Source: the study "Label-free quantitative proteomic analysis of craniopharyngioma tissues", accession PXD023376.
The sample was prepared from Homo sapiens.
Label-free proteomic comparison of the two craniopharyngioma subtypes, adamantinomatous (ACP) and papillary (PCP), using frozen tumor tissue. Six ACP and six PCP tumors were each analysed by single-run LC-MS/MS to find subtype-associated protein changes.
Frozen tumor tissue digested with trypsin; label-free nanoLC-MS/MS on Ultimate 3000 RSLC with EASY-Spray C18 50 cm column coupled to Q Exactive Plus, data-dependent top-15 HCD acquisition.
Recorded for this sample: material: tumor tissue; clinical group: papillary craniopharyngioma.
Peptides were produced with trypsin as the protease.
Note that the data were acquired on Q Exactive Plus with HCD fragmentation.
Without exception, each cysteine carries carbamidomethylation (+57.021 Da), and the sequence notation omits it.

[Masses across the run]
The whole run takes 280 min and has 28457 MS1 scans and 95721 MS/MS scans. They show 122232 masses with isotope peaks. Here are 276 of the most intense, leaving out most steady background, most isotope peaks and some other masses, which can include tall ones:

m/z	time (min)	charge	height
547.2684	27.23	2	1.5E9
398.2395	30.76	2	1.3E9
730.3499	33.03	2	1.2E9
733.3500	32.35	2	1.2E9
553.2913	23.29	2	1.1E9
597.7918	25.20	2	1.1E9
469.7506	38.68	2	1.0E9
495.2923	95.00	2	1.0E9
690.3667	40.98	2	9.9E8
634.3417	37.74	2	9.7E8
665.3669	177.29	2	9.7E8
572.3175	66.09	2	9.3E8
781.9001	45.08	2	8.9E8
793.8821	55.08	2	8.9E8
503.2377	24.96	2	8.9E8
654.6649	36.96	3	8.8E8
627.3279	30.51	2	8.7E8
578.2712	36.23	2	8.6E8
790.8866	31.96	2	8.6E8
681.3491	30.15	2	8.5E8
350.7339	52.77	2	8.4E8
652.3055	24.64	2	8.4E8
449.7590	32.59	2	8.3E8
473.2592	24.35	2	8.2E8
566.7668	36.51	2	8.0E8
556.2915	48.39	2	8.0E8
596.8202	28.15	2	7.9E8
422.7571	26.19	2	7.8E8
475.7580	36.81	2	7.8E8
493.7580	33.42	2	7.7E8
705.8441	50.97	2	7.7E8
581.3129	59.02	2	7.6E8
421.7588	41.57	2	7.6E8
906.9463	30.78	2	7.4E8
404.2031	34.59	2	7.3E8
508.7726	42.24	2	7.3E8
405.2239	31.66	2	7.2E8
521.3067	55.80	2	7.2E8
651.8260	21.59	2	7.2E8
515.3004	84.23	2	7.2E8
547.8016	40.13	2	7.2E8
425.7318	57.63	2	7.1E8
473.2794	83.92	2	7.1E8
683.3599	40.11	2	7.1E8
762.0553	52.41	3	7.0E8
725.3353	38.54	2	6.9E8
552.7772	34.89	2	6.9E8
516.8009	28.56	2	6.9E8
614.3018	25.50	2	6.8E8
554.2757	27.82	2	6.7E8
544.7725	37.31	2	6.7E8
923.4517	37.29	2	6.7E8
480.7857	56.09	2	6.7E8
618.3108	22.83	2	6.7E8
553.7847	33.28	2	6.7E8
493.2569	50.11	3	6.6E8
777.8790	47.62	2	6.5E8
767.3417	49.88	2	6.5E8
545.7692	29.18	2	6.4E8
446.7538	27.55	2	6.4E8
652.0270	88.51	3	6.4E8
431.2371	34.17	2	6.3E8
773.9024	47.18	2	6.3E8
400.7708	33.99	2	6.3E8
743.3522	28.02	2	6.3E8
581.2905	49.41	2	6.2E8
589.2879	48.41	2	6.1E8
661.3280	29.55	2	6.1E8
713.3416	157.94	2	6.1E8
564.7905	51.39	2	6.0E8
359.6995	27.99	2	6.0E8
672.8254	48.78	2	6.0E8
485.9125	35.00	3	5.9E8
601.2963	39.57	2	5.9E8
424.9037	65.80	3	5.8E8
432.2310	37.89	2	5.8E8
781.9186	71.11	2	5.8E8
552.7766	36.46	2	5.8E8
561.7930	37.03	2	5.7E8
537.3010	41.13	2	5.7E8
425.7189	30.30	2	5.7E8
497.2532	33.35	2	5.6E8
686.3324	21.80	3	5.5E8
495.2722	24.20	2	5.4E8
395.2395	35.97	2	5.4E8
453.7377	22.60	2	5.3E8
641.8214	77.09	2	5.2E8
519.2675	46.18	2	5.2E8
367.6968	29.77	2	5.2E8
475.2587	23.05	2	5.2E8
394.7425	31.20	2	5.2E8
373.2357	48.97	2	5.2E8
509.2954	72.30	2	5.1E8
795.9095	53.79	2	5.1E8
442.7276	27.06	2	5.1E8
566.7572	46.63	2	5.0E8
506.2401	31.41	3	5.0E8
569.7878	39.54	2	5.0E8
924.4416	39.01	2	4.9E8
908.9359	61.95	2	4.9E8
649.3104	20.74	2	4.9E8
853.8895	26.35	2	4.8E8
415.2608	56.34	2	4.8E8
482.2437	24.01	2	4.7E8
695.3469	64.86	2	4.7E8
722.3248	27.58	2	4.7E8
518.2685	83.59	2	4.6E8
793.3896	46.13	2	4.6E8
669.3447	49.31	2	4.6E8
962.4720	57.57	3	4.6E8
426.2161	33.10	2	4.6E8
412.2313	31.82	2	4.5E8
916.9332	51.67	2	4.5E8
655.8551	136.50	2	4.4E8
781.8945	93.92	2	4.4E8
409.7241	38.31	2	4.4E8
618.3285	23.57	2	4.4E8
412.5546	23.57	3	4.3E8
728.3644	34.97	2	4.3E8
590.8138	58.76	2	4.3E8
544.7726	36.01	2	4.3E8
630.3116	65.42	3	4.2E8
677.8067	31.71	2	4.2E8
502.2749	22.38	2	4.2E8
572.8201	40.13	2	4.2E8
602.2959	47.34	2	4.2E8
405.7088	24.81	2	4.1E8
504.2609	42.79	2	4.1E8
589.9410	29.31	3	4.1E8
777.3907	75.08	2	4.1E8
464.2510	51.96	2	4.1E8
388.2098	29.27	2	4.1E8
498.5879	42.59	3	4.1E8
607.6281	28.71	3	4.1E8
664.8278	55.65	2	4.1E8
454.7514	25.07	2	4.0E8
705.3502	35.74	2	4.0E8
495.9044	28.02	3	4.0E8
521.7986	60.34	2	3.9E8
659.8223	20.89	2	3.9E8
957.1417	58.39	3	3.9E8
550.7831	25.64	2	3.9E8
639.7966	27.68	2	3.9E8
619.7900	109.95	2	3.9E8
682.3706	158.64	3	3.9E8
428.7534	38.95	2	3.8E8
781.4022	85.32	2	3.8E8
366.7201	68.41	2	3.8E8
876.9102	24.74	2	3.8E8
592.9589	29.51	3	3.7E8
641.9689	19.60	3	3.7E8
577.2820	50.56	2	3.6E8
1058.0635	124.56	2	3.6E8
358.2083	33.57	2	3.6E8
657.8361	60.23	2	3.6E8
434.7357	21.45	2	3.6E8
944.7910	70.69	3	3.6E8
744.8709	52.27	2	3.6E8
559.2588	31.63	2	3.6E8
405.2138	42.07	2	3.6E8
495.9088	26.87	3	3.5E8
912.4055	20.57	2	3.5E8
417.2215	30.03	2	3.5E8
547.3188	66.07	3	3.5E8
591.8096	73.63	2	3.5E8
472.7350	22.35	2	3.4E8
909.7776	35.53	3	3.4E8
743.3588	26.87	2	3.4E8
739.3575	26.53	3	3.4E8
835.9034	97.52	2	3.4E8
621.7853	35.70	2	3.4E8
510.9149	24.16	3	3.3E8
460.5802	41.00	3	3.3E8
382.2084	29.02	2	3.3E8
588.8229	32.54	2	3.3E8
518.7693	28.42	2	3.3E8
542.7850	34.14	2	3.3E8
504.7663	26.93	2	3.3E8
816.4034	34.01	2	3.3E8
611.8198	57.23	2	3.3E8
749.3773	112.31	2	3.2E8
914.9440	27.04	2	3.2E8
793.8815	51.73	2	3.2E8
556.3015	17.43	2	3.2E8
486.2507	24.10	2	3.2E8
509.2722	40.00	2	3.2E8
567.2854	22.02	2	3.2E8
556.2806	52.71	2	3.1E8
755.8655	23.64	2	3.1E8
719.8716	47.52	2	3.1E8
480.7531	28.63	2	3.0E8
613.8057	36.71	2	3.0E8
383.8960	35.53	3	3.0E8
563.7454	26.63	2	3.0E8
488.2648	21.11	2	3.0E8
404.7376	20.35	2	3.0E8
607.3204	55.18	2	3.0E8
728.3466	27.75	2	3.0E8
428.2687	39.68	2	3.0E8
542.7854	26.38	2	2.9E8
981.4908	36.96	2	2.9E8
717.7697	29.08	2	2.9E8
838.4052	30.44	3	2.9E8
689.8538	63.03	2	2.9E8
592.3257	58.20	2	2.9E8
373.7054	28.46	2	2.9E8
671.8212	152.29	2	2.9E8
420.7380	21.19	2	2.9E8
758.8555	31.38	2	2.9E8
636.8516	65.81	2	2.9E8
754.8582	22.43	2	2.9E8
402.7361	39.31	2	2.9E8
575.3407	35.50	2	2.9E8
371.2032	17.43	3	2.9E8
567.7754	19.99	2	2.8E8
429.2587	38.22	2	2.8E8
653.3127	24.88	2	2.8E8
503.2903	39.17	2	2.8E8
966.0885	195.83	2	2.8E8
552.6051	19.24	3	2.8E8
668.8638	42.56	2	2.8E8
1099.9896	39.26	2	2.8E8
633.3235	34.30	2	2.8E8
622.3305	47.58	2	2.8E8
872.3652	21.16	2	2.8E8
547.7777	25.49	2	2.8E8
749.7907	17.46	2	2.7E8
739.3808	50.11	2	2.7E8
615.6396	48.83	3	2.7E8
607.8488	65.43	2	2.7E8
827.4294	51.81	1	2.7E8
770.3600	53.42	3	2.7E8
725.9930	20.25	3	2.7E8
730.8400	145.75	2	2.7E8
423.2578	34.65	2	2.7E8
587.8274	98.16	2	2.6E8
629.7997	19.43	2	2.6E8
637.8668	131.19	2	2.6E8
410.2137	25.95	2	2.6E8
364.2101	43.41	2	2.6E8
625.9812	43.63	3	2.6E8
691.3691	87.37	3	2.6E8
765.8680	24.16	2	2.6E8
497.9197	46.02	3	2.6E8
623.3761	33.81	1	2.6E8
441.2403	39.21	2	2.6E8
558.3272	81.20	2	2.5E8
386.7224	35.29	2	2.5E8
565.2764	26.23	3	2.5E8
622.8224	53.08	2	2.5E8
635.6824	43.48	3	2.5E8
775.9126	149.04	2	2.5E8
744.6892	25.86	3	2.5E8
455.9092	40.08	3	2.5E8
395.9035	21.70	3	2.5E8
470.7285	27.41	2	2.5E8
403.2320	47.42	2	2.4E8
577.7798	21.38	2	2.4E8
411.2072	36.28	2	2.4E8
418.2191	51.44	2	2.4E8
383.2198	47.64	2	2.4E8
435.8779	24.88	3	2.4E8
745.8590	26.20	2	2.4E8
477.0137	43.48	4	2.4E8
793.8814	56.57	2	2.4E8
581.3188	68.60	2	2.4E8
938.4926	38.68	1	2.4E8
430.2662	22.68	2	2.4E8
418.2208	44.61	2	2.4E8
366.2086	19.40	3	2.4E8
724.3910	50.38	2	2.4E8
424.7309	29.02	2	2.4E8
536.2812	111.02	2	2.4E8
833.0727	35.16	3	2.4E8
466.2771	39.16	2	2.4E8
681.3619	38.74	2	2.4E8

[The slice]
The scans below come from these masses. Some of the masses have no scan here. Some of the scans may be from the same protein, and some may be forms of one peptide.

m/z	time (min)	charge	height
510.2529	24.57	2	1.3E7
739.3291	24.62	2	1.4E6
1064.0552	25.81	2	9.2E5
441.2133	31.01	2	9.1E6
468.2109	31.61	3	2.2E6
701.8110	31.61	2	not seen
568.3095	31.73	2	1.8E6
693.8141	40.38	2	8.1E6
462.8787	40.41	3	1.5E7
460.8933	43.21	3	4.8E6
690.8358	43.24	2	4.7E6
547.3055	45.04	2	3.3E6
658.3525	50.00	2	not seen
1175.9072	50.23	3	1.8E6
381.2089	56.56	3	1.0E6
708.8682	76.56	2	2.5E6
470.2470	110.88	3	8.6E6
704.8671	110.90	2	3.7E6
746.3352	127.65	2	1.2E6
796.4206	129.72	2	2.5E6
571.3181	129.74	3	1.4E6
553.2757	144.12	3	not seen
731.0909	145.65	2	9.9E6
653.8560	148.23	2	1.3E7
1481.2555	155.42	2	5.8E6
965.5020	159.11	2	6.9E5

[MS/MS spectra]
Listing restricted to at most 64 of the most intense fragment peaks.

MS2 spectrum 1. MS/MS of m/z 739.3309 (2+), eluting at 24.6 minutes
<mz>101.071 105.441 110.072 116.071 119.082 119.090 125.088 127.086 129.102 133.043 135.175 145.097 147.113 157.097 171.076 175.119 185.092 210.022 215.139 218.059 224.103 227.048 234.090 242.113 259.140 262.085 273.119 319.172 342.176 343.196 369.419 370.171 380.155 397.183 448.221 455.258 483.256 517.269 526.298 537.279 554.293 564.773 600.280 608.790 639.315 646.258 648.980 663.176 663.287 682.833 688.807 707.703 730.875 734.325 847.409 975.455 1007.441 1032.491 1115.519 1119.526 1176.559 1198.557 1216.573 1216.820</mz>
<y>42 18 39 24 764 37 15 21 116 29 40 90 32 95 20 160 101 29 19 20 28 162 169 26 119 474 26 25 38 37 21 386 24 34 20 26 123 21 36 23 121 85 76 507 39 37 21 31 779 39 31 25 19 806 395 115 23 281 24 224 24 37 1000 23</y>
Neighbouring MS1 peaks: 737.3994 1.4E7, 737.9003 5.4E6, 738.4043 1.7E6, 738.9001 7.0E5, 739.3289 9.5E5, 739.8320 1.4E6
Fragment matches: y(1) = 175.119, y(3) = 319.172, y(6) = 663.287, y(7) = 734.325, y(8) = 847.409, y(10) = 1032.491, y(11) = 1119.526, y(12) = 1216.573, y(12)²⁺ = 608.790, y(13)²⁺ = 688.807, b(2) = 262.085, y(6)-NH3 = 646.258, y(12)-H2O = 1198.557, y(12)-NH3²⁺ = 600.280, a(2) = 234.090, int PS-CO = 157.097, int PS = 185.092, int CG = 218.059, int PSG-H2O = 224.103, int PSG = 242.113, int SGQ = 273.119, int PSGQ = 370.171, int PSGQI = 483.256, int PSGQIA = 554.293, Imm-Q = 101.071, Imm-C(cam) = 133.043
Top hit: TCPSGQIAPSCGSR
Est. probability: 99%

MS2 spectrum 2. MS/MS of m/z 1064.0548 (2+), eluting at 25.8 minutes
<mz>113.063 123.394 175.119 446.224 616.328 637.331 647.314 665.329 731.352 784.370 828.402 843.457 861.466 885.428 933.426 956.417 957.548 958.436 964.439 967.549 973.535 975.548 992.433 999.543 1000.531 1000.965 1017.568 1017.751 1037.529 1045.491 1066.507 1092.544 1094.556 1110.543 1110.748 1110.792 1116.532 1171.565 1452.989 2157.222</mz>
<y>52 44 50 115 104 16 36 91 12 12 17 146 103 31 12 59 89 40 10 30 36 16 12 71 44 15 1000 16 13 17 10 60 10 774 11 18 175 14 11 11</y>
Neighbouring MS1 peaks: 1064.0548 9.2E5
Fragment matches: none made
Top hit: no reliable match

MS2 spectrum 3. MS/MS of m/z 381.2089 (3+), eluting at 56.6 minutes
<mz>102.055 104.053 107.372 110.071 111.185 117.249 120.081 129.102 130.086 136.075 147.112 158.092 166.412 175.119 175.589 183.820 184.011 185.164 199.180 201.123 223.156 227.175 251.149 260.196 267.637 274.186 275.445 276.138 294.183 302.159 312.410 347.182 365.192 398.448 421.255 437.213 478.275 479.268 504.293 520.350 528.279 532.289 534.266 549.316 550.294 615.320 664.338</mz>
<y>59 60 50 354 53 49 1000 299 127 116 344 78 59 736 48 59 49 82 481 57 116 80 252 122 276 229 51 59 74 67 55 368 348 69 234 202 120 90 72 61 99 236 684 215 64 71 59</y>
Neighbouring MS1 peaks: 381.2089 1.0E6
Fragment matches: y(1) = 175.119, y(2) = 274.186, y(3) = 421.255, y(4) = 549.316, y(5) = 664.338, b(2) = 251.149, b(3) = 365.192, b(4) = 478.275, y(1)-NH3 = 158.092, y(4)-NH3 = 532.289, b(3)-H2O = 347.182, a(2) = 223.156, Imm-H = 110.071, Imm-F = 120.081
Top hit: HINIDQFVR
Est. probability: 99%

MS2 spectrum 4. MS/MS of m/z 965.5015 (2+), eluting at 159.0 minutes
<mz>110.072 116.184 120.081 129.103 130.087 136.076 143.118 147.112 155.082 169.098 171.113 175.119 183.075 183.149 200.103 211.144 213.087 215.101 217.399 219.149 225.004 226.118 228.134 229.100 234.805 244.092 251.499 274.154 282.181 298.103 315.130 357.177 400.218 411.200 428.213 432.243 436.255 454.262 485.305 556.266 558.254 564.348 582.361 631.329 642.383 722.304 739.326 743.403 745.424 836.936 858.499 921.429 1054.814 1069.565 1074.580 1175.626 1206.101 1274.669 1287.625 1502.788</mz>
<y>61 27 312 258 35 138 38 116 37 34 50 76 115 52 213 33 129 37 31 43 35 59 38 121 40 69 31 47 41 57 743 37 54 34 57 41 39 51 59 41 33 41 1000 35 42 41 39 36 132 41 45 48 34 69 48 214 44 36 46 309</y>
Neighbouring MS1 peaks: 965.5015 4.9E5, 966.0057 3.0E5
Fragment matches: y(1) = 147.112, y(4) = 485.305, y(5) = 582.361, y(6) = 745.424, y(7) = 858.499, y(9) = 1074.580, y(10) = 1175.626, y(13) = 1502.788, b(2) = 200.103, b(3) = 315.130, b(4) = 428.213, y(1)-H2O = 129.103, y(1)-NH3 = 130.087, b(2)-NH3 = 183.075, b(3)-NH3 = 298.103, a(4) = 400.218, int LP-CO = 183.149, int LP = 211.144, int PQ = 226.118, int PM = 229.100, int QD = 244.092, int QDL = 357.177, int PPQL = 436.255, Imm-Y = 136.076
Top hit: AQDLPMVTSELYPPQLK
Est. probability: 99%

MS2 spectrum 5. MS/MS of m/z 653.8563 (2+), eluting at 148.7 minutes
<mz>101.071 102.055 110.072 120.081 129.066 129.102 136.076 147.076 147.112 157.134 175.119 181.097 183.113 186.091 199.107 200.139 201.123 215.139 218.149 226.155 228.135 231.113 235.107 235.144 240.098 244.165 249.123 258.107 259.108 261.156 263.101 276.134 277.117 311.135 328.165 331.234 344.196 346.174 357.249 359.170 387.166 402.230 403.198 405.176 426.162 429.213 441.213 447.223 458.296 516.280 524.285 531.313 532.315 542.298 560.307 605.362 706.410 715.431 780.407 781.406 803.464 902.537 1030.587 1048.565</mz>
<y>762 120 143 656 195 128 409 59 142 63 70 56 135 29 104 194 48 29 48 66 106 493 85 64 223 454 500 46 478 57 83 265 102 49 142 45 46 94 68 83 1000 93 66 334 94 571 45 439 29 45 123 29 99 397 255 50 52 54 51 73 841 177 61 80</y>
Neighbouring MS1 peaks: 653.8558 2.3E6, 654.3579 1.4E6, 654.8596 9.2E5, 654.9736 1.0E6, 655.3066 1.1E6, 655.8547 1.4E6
Fragment matches: y(1) = 147.112, y(2) = 244.165, y(3) = 357.249, y(4) = 458.296, y(5) = 605.362, y(6) = 706.410, y(7) = 803.464, y(8) = 902.537, y(9) = 1030.587, b(2) = 277.117, b(3) = 405.176, y(1)-H2O = 129.102, y(2)-H2O = 226.155, b(2)-H2O = 259.108, b(3)-H2O = 387.166, a(1) = 102.055, a(2) = 249.123, int PT-H2O = 181.097, int PT = 199.107, int QV-CO = 200.139, int TI = 215.139, int QV = 228.135, int FQ = 276.134, int PTF-H2O = 328.165, int PTF = 346.174, int PTFT = 447.223, int PTFTI = 560.307, Imm-Q = 101.071, Imm-F = 120.081
Top hit: EFQVPTFTIPK
Est. probability: 99%

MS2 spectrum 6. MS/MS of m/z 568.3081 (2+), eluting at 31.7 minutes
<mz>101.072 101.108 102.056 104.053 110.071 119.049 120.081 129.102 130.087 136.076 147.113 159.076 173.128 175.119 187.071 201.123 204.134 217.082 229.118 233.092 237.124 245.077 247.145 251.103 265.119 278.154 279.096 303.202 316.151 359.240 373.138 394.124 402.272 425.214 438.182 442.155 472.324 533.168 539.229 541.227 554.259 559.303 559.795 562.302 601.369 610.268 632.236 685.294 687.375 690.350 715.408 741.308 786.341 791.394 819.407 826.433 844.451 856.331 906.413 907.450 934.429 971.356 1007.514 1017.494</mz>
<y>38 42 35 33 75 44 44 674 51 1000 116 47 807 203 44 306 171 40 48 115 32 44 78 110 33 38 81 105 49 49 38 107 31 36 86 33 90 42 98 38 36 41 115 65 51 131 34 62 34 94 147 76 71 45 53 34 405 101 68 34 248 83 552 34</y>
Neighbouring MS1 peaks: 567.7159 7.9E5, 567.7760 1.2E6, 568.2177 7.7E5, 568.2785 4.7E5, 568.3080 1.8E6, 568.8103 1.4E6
Fragment matches: y(1) = 175.119, y(3) = 359.240, y(6) = 715.408, y(7) = 844.451, y(8) = 1007.514, y(7)-H2O = 826.433, a(1) = 101.108, precursor-H2O²⁺ = 559.303, precursor-NH3²⁺ = 559.795, Imm-Q = 101.072, Imm-E = 102.056, Imm-Y = 136.076
Top hit: KYEQEVALR
Est. probability: 99%
Another precursor seems to contribute: YDDMATCMK/2 at m/z 567.72, with y(1) = 147.113, y(2) = 278.154, b(2) = 279.096, b(3) = 394.124, y(3) = 438.182, y(4) = 539.229, y(5) = 610.268, y(6) = 741.308, y(7) = 856.331, y(8) = 971.356

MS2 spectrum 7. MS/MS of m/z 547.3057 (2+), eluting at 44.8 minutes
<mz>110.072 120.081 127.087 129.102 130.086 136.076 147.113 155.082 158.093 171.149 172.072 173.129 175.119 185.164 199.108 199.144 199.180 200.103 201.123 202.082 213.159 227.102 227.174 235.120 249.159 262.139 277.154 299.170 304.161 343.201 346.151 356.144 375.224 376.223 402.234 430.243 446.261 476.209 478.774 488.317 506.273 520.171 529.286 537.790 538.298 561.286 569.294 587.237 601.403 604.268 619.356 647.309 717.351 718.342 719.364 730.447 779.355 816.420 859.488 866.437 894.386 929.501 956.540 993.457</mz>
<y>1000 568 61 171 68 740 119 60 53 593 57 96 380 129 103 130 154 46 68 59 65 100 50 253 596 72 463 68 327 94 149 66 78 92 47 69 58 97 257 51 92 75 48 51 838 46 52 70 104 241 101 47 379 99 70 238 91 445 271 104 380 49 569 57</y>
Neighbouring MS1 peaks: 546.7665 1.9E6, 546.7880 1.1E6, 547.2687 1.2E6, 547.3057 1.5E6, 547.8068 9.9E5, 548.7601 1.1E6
Fragment matches: y(1) = 175.119, y(4) = 488.317, y(5) = 601.403, y(6) = 730.447, y(7) = 859.488, y(7)²⁺ = 430.243, y(8) = 956.540, y(8)²⁺ = 478.774, b(2) = 235.120, y(1)-NH3 = 158.093, b(3)-H2O = 346.151, precursor-H2O²⁺ = 538.298, int PEE = 356.144, Imm-H = 110.072
Top hit: HPEELSLLR
Est. probability: 99%

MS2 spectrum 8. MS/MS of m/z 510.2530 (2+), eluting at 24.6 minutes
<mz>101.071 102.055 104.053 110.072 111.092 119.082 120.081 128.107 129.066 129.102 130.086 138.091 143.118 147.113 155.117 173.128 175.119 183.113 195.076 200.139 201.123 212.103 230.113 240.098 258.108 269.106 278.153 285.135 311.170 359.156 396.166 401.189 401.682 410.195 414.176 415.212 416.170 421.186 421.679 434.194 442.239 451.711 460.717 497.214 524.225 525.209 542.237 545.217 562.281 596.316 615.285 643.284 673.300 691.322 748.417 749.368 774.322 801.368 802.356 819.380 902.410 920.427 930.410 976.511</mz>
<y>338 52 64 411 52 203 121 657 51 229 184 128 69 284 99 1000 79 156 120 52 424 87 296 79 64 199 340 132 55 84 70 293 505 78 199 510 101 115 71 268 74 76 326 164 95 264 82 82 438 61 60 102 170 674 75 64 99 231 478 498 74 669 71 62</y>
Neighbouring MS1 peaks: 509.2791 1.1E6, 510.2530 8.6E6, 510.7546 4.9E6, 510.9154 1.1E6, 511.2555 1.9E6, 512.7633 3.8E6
Fragment matches: y(1) = 147.113, y(2) = 278.153, y(3) = 415.212, y(4) = 562.281, y(5) = 691.322, y(6) = 819.380, y(6)²⁺ = 410.195, y(7) = 920.427, y(7)²⁺ = 460.717, b(2) = 201.123, y(1)-H2O = 129.102, y(1)-NH3 = 130.086, y(6)-H2O = 801.368, y(6)-NH3 = 802.356, y(6)-H2O²⁺ = 401.189, y(6)-NH3²⁺ = 401.682, y(7)-H2O = 902.410, y(7)-H2O²⁺ = 451.711, b(2)-H2O = 183.113, b(3)-H2O = 311.170, a(2) = 173.128, int TQ-H2O = 212.103, int TQ = 230.113, int QE-H2O = 240.098, int QE = 258.108, int HM = 269.106, int FH = 285.135, int TQE = 359.156, int EFH-H2O = 396.166, int EFH = 414.176, int QEFH = 542.237, int EFHM = 545.217, Imm-Q = 101.071, Imm-E = 102.055, Imm-M = 104.053, Imm-H = 110.072, Imm-F = 120.081
Top hit: VTQEFHMK
Est. probability: 99%

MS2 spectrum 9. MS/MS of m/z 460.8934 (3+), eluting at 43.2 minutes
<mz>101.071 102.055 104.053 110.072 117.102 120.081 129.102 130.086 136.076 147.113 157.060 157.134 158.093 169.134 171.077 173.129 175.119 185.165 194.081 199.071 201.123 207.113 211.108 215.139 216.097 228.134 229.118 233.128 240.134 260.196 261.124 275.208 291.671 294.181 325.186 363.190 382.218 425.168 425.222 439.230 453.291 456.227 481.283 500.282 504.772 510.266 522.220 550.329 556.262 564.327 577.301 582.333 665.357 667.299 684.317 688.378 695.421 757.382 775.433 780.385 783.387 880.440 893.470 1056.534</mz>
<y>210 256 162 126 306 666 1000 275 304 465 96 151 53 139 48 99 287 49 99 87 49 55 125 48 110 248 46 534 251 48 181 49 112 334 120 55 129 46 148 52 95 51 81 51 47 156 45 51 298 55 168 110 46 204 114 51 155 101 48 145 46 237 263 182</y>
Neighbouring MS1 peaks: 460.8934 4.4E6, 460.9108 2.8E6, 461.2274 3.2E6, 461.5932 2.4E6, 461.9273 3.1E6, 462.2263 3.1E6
Fragment matches: y(1) = 147.113, y(2) = 294.181, y(3) = 425.222, y(4) = 556.262, y(5) = 684.317, y(6) = 783.387, y(7) = 880.440, y(8)²⁺ = 504.772, y(1)-H2O = 129.102, y(1)-NH3 = 130.086, y(5)-NH3 = 667.299, a(2) = 216.097, int PVQ = 325.186, int PVQM = 456.227, Imm-Q = 101.071, Imm-E = 102.055, Imm-M = 104.053, Imm-F = 120.081
Top hit: NEEKPVQMMFK
Est. probability: 99%

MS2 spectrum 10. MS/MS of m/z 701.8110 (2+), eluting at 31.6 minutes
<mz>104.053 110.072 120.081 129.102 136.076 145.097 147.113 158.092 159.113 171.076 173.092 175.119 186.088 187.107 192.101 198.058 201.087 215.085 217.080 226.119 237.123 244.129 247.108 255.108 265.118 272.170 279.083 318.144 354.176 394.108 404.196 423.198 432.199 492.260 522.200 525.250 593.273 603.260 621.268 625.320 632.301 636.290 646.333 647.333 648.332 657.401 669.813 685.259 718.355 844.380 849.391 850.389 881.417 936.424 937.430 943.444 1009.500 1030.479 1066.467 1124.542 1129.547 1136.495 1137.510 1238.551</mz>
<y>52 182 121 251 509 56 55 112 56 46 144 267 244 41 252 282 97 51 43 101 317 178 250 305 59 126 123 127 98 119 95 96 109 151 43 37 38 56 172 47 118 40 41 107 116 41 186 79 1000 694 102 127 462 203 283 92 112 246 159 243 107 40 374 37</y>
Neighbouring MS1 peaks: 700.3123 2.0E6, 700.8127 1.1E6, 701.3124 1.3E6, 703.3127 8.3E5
Fragment matches: y(1) = 175.119, y(4) = 492.260, y(6) = 718.355, y(7) = 881.417, y(8) = 1009.500, y(9) = 1124.542, y(10)²⁺ = 636.290, b(2) = 279.083, b(3) = 394.108, b(4) = 522.200, b(5) = 685.259, y(1)-NH3 = 158.092, b(2)-CH4SO = 215.085, b(5)-CH4SO = 621.268, precursor-CH4SO²⁺ = 669.813, Imm-M = 104.053, Imm-Y = 136.076
Top hit: MM[Oxidation]DKYPEMVSR
Est. probability: 90%
Next best: M[Oxidation]MDKYPEMVSR (10%)

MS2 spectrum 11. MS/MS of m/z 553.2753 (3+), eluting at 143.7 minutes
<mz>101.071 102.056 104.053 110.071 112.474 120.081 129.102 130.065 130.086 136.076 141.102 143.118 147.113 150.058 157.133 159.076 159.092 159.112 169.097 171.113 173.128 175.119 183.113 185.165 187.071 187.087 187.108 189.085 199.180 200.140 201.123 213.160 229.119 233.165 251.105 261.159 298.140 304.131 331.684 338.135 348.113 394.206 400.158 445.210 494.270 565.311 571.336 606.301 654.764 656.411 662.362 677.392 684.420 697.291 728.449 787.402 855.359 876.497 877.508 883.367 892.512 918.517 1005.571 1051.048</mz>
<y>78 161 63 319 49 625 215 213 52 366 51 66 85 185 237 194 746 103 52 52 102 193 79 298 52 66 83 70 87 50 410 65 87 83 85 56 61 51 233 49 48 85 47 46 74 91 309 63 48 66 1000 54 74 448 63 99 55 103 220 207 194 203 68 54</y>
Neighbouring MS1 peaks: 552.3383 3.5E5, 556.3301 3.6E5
Fragment matches: y(1) = 175.119, y(4) = 494.270, y(5) = 565.311, y(6) = 662.362, y(6)²⁺ = 331.684, b(3) = 400.158, b(6) = 697.291, b(7) = 883.367, int PA-CO = 141.102, int PA = 169.097, int PAE = 298.140, int FPAE = 445.210, Imm-E = 102.056, Imm-H = 110.071, Imm-F = 120.081, Imm-W = 159.092
Top hit: HDFPAEWIPATFAR
Est. probability: 99%

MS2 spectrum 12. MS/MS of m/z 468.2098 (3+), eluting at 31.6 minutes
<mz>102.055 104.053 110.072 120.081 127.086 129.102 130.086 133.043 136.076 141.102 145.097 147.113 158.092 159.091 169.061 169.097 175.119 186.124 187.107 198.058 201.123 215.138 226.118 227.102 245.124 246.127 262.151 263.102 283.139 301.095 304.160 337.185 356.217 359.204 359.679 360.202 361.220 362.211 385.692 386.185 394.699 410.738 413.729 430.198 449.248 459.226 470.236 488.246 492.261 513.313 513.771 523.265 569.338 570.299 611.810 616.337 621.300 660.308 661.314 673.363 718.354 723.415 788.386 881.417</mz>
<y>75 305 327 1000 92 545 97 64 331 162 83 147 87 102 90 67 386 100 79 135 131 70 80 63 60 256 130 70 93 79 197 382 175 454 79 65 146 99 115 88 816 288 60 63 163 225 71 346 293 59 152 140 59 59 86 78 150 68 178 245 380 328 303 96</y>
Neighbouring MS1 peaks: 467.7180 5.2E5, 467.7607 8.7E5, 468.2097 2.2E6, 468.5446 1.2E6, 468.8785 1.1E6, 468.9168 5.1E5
Fragment matches: y(1) = 175.119, y(2) = 262.151, y(3) = 361.220, y(4) = 492.261, y(5) = 621.300, y(6) = 718.354, y(6)²⁺ = 359.679, y(7) = 881.417, y(1)-NH3 = 158.092, y(2)-NH3 = 245.124, Imm-E = 102.055, Imm-M = 104.053, Imm-Y = 136.076
Top hit: MM[Oxidation]DKYPEMVSR
Est. probability: 50%
Next best: M[Oxidation]MDKYPEMVSR (50%)

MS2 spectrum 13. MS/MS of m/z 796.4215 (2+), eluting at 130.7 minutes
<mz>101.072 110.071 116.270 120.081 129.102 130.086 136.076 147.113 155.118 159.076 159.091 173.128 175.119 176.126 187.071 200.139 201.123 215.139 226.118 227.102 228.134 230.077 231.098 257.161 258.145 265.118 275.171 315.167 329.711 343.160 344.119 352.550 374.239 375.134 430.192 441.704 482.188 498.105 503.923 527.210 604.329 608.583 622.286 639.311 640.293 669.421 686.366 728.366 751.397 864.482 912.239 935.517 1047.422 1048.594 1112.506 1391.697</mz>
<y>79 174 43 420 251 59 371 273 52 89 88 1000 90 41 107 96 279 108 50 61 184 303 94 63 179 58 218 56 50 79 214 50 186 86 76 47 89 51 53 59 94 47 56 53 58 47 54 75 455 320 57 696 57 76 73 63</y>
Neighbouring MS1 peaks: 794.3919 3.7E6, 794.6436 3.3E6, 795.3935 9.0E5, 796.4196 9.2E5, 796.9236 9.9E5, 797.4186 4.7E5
Fragment matches: y(1) = 147.113, y(2) = 275.171, y(3) = 374.239, y(5) = 604.329, y(6) = 751.397, y(7) = 864.482, y(8) = 935.517, y(9) = 1048.594, b(2) = 201.123, b(3) = 315.167, b(4) = 430.192, y(1)-H2O = 129.102, y(1)-NH3 = 130.086, y(2)-H2O = 257.161, y(2)-NH3 = 258.145, b(5)-NH3 = 527.210, b(6)-H2O = 639.311, b(6)-NH3 = 640.293, a(2) = 173.128, int IN-CO = 200.139, int IN = 228.134, int ND = 230.077, int TE = 231.098, int IND = 343.160, int NDN = 344.119, Imm-Q = 101.072, Imm-F = 120.081
Top hit: SINDNIAIFTEVQK
Est. probability: 99%

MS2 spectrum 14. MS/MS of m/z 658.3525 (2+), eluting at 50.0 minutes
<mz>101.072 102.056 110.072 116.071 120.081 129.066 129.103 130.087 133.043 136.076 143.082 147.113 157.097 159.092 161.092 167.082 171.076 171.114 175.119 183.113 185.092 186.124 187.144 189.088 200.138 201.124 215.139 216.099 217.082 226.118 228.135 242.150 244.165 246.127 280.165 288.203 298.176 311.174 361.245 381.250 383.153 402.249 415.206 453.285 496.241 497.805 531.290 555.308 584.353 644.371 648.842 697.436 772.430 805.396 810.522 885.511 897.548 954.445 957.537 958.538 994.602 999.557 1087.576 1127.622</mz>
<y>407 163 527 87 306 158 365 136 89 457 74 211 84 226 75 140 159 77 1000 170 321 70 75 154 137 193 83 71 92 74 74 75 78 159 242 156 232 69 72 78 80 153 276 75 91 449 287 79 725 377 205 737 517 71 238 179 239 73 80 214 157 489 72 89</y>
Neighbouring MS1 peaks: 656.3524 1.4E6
Fragment matches: y(1) = 175.119, y(2) = 288.203, y(3) = 402.249, y(4) = 531.290, y(5) = 644.371, y(6) = 772.430, y(7) = 885.511, y(8) = 999.557, y(9) = 1127.622, b(2) = 189.088, y(9)-H2O²⁺ = 555.308, b(2)-H2O = 171.076, a(2) = 161.092, Imm-Q = 101.072, Imm-E = 102.056
Top hit: TSQNLQLENLR
Est. probability: 99%

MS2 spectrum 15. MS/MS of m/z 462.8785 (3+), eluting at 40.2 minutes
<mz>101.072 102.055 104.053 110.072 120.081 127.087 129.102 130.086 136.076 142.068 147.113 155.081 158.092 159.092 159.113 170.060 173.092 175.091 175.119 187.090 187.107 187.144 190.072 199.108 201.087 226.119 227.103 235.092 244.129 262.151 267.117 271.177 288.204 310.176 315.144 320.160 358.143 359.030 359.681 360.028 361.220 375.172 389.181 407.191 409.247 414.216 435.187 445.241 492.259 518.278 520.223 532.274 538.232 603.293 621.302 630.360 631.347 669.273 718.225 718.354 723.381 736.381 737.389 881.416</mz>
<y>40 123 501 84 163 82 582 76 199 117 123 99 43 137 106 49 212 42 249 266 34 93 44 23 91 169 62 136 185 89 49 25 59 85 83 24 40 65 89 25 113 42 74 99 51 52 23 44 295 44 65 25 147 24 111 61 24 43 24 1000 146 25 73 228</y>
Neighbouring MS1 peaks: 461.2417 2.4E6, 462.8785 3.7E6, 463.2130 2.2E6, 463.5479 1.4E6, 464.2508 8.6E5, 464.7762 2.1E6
Against scan 10, this peptide measures about 15.99 Da lighter. Shared peaks include that scan's y(1), y(4), y(6) and y(7). Moved by the same mass: that scan's b(5) to 669.273.
Fragment matches: y(1) = 175.119, y(2) = 262.151, y(3) = 361.220, y(4) = 492.259, y(5) = 621.302, y(6) = 718.354, y(6)²⁺ = 359.681, y(7) = 881.416, b(5) = 669.273, y(1)-NH3 = 158.092, y(5)-H2O = 603.293, a(2) = 235.092, int VS-CO = 159.113, int VS = 187.107, int PE-CO = 199.108, int PE = 227.103, int DK = 244.129, int PEM = 358.143, int MDK = 375.172, int DKY = 407.191, int MDKY = 538.232, Imm-E = 102.055, Imm-M = 104.053, Imm-Y = 136.076
Top hit: MMDKYPEMVSR
Est. probability: 99%

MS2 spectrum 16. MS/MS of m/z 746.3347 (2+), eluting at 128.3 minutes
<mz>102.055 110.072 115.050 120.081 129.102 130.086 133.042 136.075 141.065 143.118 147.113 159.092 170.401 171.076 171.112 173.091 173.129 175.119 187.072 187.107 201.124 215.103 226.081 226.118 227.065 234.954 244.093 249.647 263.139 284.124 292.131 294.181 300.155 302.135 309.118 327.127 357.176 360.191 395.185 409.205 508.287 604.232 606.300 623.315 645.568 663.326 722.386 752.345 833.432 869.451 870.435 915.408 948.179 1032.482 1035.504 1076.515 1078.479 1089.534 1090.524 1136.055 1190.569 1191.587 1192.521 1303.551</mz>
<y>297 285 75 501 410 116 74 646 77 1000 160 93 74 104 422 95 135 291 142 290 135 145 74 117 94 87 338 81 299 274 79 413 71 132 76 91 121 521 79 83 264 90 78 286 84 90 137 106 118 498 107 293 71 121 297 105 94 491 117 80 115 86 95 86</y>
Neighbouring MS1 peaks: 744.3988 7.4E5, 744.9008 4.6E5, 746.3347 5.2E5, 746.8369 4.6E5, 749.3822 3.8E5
Fragment matches: y(1) = 147.113, y(2) = 294.181, y(3) = 409.205, y(6) = 752.345, y(7) = 915.408, y(8) = 1078.479, y(9) = 1192.521, b(2) = 171.112, b(3) = 300.155, y(1)-H2O = 129.102, y(1)-NH3 = 130.086, y(10)-H2O = 1303.551, a(2) = 143.118, int IEN = 357.176, Imm-E = 102.055, Imm-F = 120.081, Imm-Y = 136.075
Top hit: GIENYYDDLDFK
Est. probability: 99%

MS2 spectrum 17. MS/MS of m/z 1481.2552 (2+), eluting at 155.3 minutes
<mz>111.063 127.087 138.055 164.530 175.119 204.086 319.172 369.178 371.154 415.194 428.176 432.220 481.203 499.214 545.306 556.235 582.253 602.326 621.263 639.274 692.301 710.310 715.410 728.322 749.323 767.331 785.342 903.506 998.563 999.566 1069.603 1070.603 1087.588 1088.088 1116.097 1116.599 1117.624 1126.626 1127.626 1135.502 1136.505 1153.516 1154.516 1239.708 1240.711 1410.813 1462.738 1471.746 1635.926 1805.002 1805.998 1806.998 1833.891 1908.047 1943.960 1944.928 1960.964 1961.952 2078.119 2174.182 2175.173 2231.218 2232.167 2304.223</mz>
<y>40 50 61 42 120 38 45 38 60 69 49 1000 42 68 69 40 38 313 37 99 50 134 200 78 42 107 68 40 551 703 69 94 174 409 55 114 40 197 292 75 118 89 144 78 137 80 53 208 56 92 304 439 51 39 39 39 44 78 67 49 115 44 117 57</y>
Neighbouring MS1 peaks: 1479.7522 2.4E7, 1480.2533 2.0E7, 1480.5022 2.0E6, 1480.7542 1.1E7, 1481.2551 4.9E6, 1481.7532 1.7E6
Fragment matches: y(1) = 175.119, y(8) = 998.563, y(9) = 1126.626, y(10) = 1239.708, b(16) = 1960.964, y(18)-NH3²⁺ = 1116.097, y(8) iso1 = 999.566, y(18)-NH3²⁺ iso1 = 1116.599, y(9) iso1 = 1127.626, y(10) iso1 = 1240.711, b(16) iso1 = 1961.952
Top hit: QVCHSVETVYKDLCLQPEQSLRLR picked at isotope +3
Est. probability: 60%

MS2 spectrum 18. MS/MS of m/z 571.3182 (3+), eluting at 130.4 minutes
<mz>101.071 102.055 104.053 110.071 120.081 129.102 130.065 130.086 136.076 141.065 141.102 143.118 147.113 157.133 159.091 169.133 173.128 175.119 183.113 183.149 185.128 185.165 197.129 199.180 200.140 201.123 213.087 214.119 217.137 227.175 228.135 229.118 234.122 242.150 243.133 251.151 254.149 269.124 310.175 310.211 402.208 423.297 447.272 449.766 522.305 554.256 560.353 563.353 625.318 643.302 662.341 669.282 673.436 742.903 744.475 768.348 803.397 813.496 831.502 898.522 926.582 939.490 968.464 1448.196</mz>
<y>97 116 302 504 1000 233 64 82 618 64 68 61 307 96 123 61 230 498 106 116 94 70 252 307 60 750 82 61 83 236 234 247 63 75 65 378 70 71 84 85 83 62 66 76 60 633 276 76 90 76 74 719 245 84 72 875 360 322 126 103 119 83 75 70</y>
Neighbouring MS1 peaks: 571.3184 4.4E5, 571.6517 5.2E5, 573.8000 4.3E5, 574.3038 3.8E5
Fragment matches: y(1) = 175.119, y(4) = 554.256, y(5) = 669.282, y(6) = 768.348, y(8) = 968.464, b(2) = 251.151, b(4) = 447.272, b(5) = 560.353, b(6) = 673.436, b(7) = 744.475, b(8) = 831.502, b(8)-H2O = 813.496, b(9)-H2O = 926.582, int LA-CO = 157.133, int PV-CO = 169.133, int SI-CO = 173.128, int SI-H2O = 183.113, int LA = 185.128, int PV = 197.129, int IL-CO = 199.180, int SI = 201.123, int IL = 227.175, int PVI = 310.211, int PVIL = 423.297, Imm-E = 102.055, Imm-H = 110.071, Imm-Y = 136.076
Top hit: LHPVILASIVDSYER
Est. probability: 99%

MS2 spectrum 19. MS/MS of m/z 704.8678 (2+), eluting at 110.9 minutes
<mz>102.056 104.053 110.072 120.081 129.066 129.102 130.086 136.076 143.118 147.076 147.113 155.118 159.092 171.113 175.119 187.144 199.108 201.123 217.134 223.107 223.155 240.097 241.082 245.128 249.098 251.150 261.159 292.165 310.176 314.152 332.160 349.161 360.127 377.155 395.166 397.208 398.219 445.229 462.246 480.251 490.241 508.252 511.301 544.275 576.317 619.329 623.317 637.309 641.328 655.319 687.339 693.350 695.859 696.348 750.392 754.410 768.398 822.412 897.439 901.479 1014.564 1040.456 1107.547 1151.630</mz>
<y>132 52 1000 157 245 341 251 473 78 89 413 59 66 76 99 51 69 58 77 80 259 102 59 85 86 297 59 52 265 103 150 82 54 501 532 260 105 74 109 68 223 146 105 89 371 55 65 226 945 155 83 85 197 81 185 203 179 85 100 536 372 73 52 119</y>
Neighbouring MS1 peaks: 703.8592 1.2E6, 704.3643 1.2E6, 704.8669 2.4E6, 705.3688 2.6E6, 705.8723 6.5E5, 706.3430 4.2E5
Fragment matches: y(1) = 147.113, y(2) = 310.176, y(3) = 397.208, y(4) = 544.275, y(5) = 641.328, y(6) = 754.410, y(7) = 901.479, y(8) = 1014.564, y(9) = 1151.630, y(9)²⁺ = 576.317, b(3) = 395.166, b(4) = 508.252, b(5) = 655.319, b(6) = 768.398, y(1)-H2O = 129.102, y(1)-NH3 = 130.086, y(2)-H2O = 292.165, y(5)-H2O = 623.317, b(2)-H2O = 240.097, b(2)-NH3 = 241.082, b(3)-H2O = 377.155, b(4)-H2O = 490.241, b(5)-H2O = 637.309, b(6)-H2O = 750.392, a(1) = 102.056, precursor-H2O²⁺ = 695.859, precursor-NH3²⁺ = 696.348, int PF-CO = 217.134, int HL-CO = 223.155, int PF = 245.128, int HL = 251.150, int LF = 261.159, int PFS-H2O = 314.152, int PFS = 332.160, int HLF = 398.219, int HLFL = 511.301, Imm-H = 110.072, Imm-F = 120.081, Imm-Y = 136.076
Top hit: EQHLFLPFSYK
Est. probability: 99%

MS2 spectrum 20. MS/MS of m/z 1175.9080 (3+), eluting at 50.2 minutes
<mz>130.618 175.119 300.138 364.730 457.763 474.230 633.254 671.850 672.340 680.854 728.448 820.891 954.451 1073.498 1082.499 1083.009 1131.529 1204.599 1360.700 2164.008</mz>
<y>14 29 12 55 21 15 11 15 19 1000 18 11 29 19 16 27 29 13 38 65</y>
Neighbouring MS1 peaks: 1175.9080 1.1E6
Fragment matches: y(12) = 1360.700, y(12)²⁺ = 680.854, b(11) = 1204.599, b(20) = 2164.008, y(12)-H2O²⁺ = 671.850, y(12)-NH3²⁺ = 672.340, b(10)-H2O = 1073.498
Top hit: QSMTLSSEVQIPDFDVDLGTILRVNDESTEGK picked at isotope +2
Est. probability: 60%

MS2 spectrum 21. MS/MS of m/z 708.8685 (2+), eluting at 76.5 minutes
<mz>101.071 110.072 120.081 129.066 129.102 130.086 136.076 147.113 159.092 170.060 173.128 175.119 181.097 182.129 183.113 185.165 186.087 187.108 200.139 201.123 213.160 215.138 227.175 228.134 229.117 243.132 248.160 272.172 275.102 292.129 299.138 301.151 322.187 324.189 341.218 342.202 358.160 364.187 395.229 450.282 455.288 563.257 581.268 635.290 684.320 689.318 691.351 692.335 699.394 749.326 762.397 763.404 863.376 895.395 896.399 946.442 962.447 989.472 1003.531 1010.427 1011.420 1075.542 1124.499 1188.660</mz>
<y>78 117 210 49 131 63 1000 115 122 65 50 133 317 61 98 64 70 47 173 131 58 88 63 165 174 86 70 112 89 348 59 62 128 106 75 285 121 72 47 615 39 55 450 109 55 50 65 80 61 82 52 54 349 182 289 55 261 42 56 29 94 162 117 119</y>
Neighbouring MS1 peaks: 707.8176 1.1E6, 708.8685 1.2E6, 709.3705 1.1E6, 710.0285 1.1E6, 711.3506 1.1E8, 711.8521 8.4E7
Fragment matches: y(1) = 175.119, y(6) = 635.290, y(7) = 749.326, y(8) = 863.376, y(9) = 962.447, y(10) = 1075.542, b(2) = 229.117, b(3) = 342.202, b(4) = 455.288, b(3)-H2O = 324.189, a(2) = 201.123, Imm-Q = 101.071
Top hit: IDILVNNGGMSQR
Est. probability: 99%

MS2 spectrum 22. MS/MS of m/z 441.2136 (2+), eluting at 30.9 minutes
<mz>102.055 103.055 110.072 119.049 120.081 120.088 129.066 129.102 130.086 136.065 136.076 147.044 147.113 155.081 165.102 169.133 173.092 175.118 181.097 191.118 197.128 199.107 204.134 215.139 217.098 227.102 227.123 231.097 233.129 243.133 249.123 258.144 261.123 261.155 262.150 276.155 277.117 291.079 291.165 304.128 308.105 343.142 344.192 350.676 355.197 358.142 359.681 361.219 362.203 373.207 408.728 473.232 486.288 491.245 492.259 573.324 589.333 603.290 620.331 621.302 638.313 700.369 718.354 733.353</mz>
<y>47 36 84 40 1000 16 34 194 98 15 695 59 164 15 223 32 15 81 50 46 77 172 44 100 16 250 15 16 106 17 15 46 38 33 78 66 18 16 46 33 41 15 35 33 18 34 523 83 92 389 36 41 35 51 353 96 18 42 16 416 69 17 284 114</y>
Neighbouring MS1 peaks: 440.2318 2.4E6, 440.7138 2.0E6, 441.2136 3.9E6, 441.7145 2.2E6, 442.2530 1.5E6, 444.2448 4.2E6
Against scan 15, this peptide measures about 505.20 Da lighter. Shared peaks include that scan's y(1), y(2), y(3), y(4), y(5), y(6) and y(6)²⁺.
Fragment matches: y(1) = 175.118, y(2) = 262.150, y(3) = 361.219, y(4) = 492.259, y(5) = 621.302, y(6) = 718.354, y(6)²⁺ = 359.681, b(2) = 261.123, y(3)-NH3 = 344.192, y(5)-H2O = 603.290, y(6)-H2O²⁺ = 350.676, a(2) = 233.129, int PEM = 358.142, Imm-E = 102.055, Imm-Y = 136.076
Top hit: YPEMVSR
Est. probability: 99%

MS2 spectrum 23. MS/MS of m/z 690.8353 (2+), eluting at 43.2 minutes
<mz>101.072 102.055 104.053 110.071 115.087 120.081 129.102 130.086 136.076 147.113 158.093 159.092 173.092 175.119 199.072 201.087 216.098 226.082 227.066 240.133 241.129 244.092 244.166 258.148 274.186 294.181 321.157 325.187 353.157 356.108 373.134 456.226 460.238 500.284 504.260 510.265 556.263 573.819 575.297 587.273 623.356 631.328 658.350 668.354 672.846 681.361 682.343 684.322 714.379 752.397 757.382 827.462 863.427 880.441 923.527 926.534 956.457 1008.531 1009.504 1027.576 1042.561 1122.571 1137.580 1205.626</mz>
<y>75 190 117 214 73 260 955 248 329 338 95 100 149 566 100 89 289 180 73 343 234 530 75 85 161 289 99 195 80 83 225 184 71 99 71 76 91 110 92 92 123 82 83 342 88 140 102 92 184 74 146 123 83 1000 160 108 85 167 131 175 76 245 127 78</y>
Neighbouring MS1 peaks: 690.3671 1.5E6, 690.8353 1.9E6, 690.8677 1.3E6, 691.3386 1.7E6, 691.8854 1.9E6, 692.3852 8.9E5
Same neutral mass as scan 9, at another charge and at about the same time. Shared peaks include scan 9's y(1), y(2), y(4), y(5) and y(7).
Fragment matches: y(1) = 147.113, y(2) = 294.181, y(4) = 556.263, y(5) = 684.322, y(7) = 880.441, y(8) = 1008.531, y(9) = 1137.580, b(2) = 244.092, b(3) = 373.134, b(8) = 956.457, y(1)-H2O = 129.102, y(1)-NH3 = 130.086, b(2)-H2O = 226.082, b(2)-NH3 = 227.066, b(3)-NH3 = 356.108, a(2) = 216.098, int PVQ = 325.187, int PVQM = 456.226, Imm-Q = 101.072, Imm-E = 102.055, Imm-M = 104.053, Imm-F = 120.081
Top hit: NEEKPVQMMFK
Est. probability: 99%
Another precursor seems to contribute: TRLEQEIATYR/2 at m/z 690.37, with y(1) = 175.119, b(4) = 500.284, y(4) = 510.265, y(6) = 752.397, b(6) = 757.382, y(9) = 1122.571

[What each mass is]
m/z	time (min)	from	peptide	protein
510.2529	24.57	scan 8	VTQEFHMK	APOB
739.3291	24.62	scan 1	TCPSGQIAPSCGSR	FBN1
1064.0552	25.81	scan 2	not assigned	-
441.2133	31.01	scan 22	YPEMVSR	CPA3
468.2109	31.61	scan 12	MM[Oxidation]DKYPEMVSR (site uncertain)	CPA3
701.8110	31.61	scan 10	MM[Oxidation]DKYPEMVSR (site uncertain)	CPA3
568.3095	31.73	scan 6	KYEQEVALR	-
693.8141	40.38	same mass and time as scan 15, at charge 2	MMDKYPEMVSR	CPA3
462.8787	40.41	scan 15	MMDKYPEMVSR	CPA3
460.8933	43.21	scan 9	NEEKPVQMMFK	SERPINB6
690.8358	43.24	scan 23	NEEKPVQMMFK	SERPINB6
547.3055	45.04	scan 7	HPEELSLLR	FERMT3
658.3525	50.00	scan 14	TSQNLQLENLR	CD74
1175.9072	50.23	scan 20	QSMTLSSEVQIPDFDVDLGTILRVNDESTEGK picked at isotope +2 (uncertain)	APOB, if the peptide is right
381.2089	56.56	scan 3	HINIDQFVR	APOB
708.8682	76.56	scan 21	IDILVNNGGMSQR	DHRS7
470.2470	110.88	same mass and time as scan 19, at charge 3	EQHLFLPFSYK	APOB
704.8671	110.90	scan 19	EQHLFLPFSYK	APOB
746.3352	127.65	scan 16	GIENYYDDLDFK	TSPAN15
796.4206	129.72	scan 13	SINDNIAIFTEVQK	CKAP4
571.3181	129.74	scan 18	LHPVILASIVDSYER	EIF3F
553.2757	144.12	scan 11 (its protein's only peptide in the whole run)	HDFPAEWIPATFAR	MFSD5 (rests on one peptide)
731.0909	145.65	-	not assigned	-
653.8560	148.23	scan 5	EFQVPTFTIPK	APOB
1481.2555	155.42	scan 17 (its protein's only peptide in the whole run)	QVCHSVETVYKDLCLQPEQSLRLR picked at isotope +3 (uncertain)	SYCE2, if the peptide is right (rests on one peptide)
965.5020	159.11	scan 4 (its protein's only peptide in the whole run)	AQDLPMVTSELYPPQLK	ESYT1 (rests on one peptide)

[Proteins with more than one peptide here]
- Scans 3, 5, 8 and 19: 4 peptides of Apolipoprotein B-100 (APOB, P04114). These scans cover residues 263-273, 1334-1344, 2101-2109 and 4178-4185 of its 4563 residues. Scan 20 may belong here too.
- Scans 10, 12, 15 and 22: 2 peptides of Mast cell carboxypeptidase A (CPA3, P15088). These scans cover residues 132-142 of its 417 residues.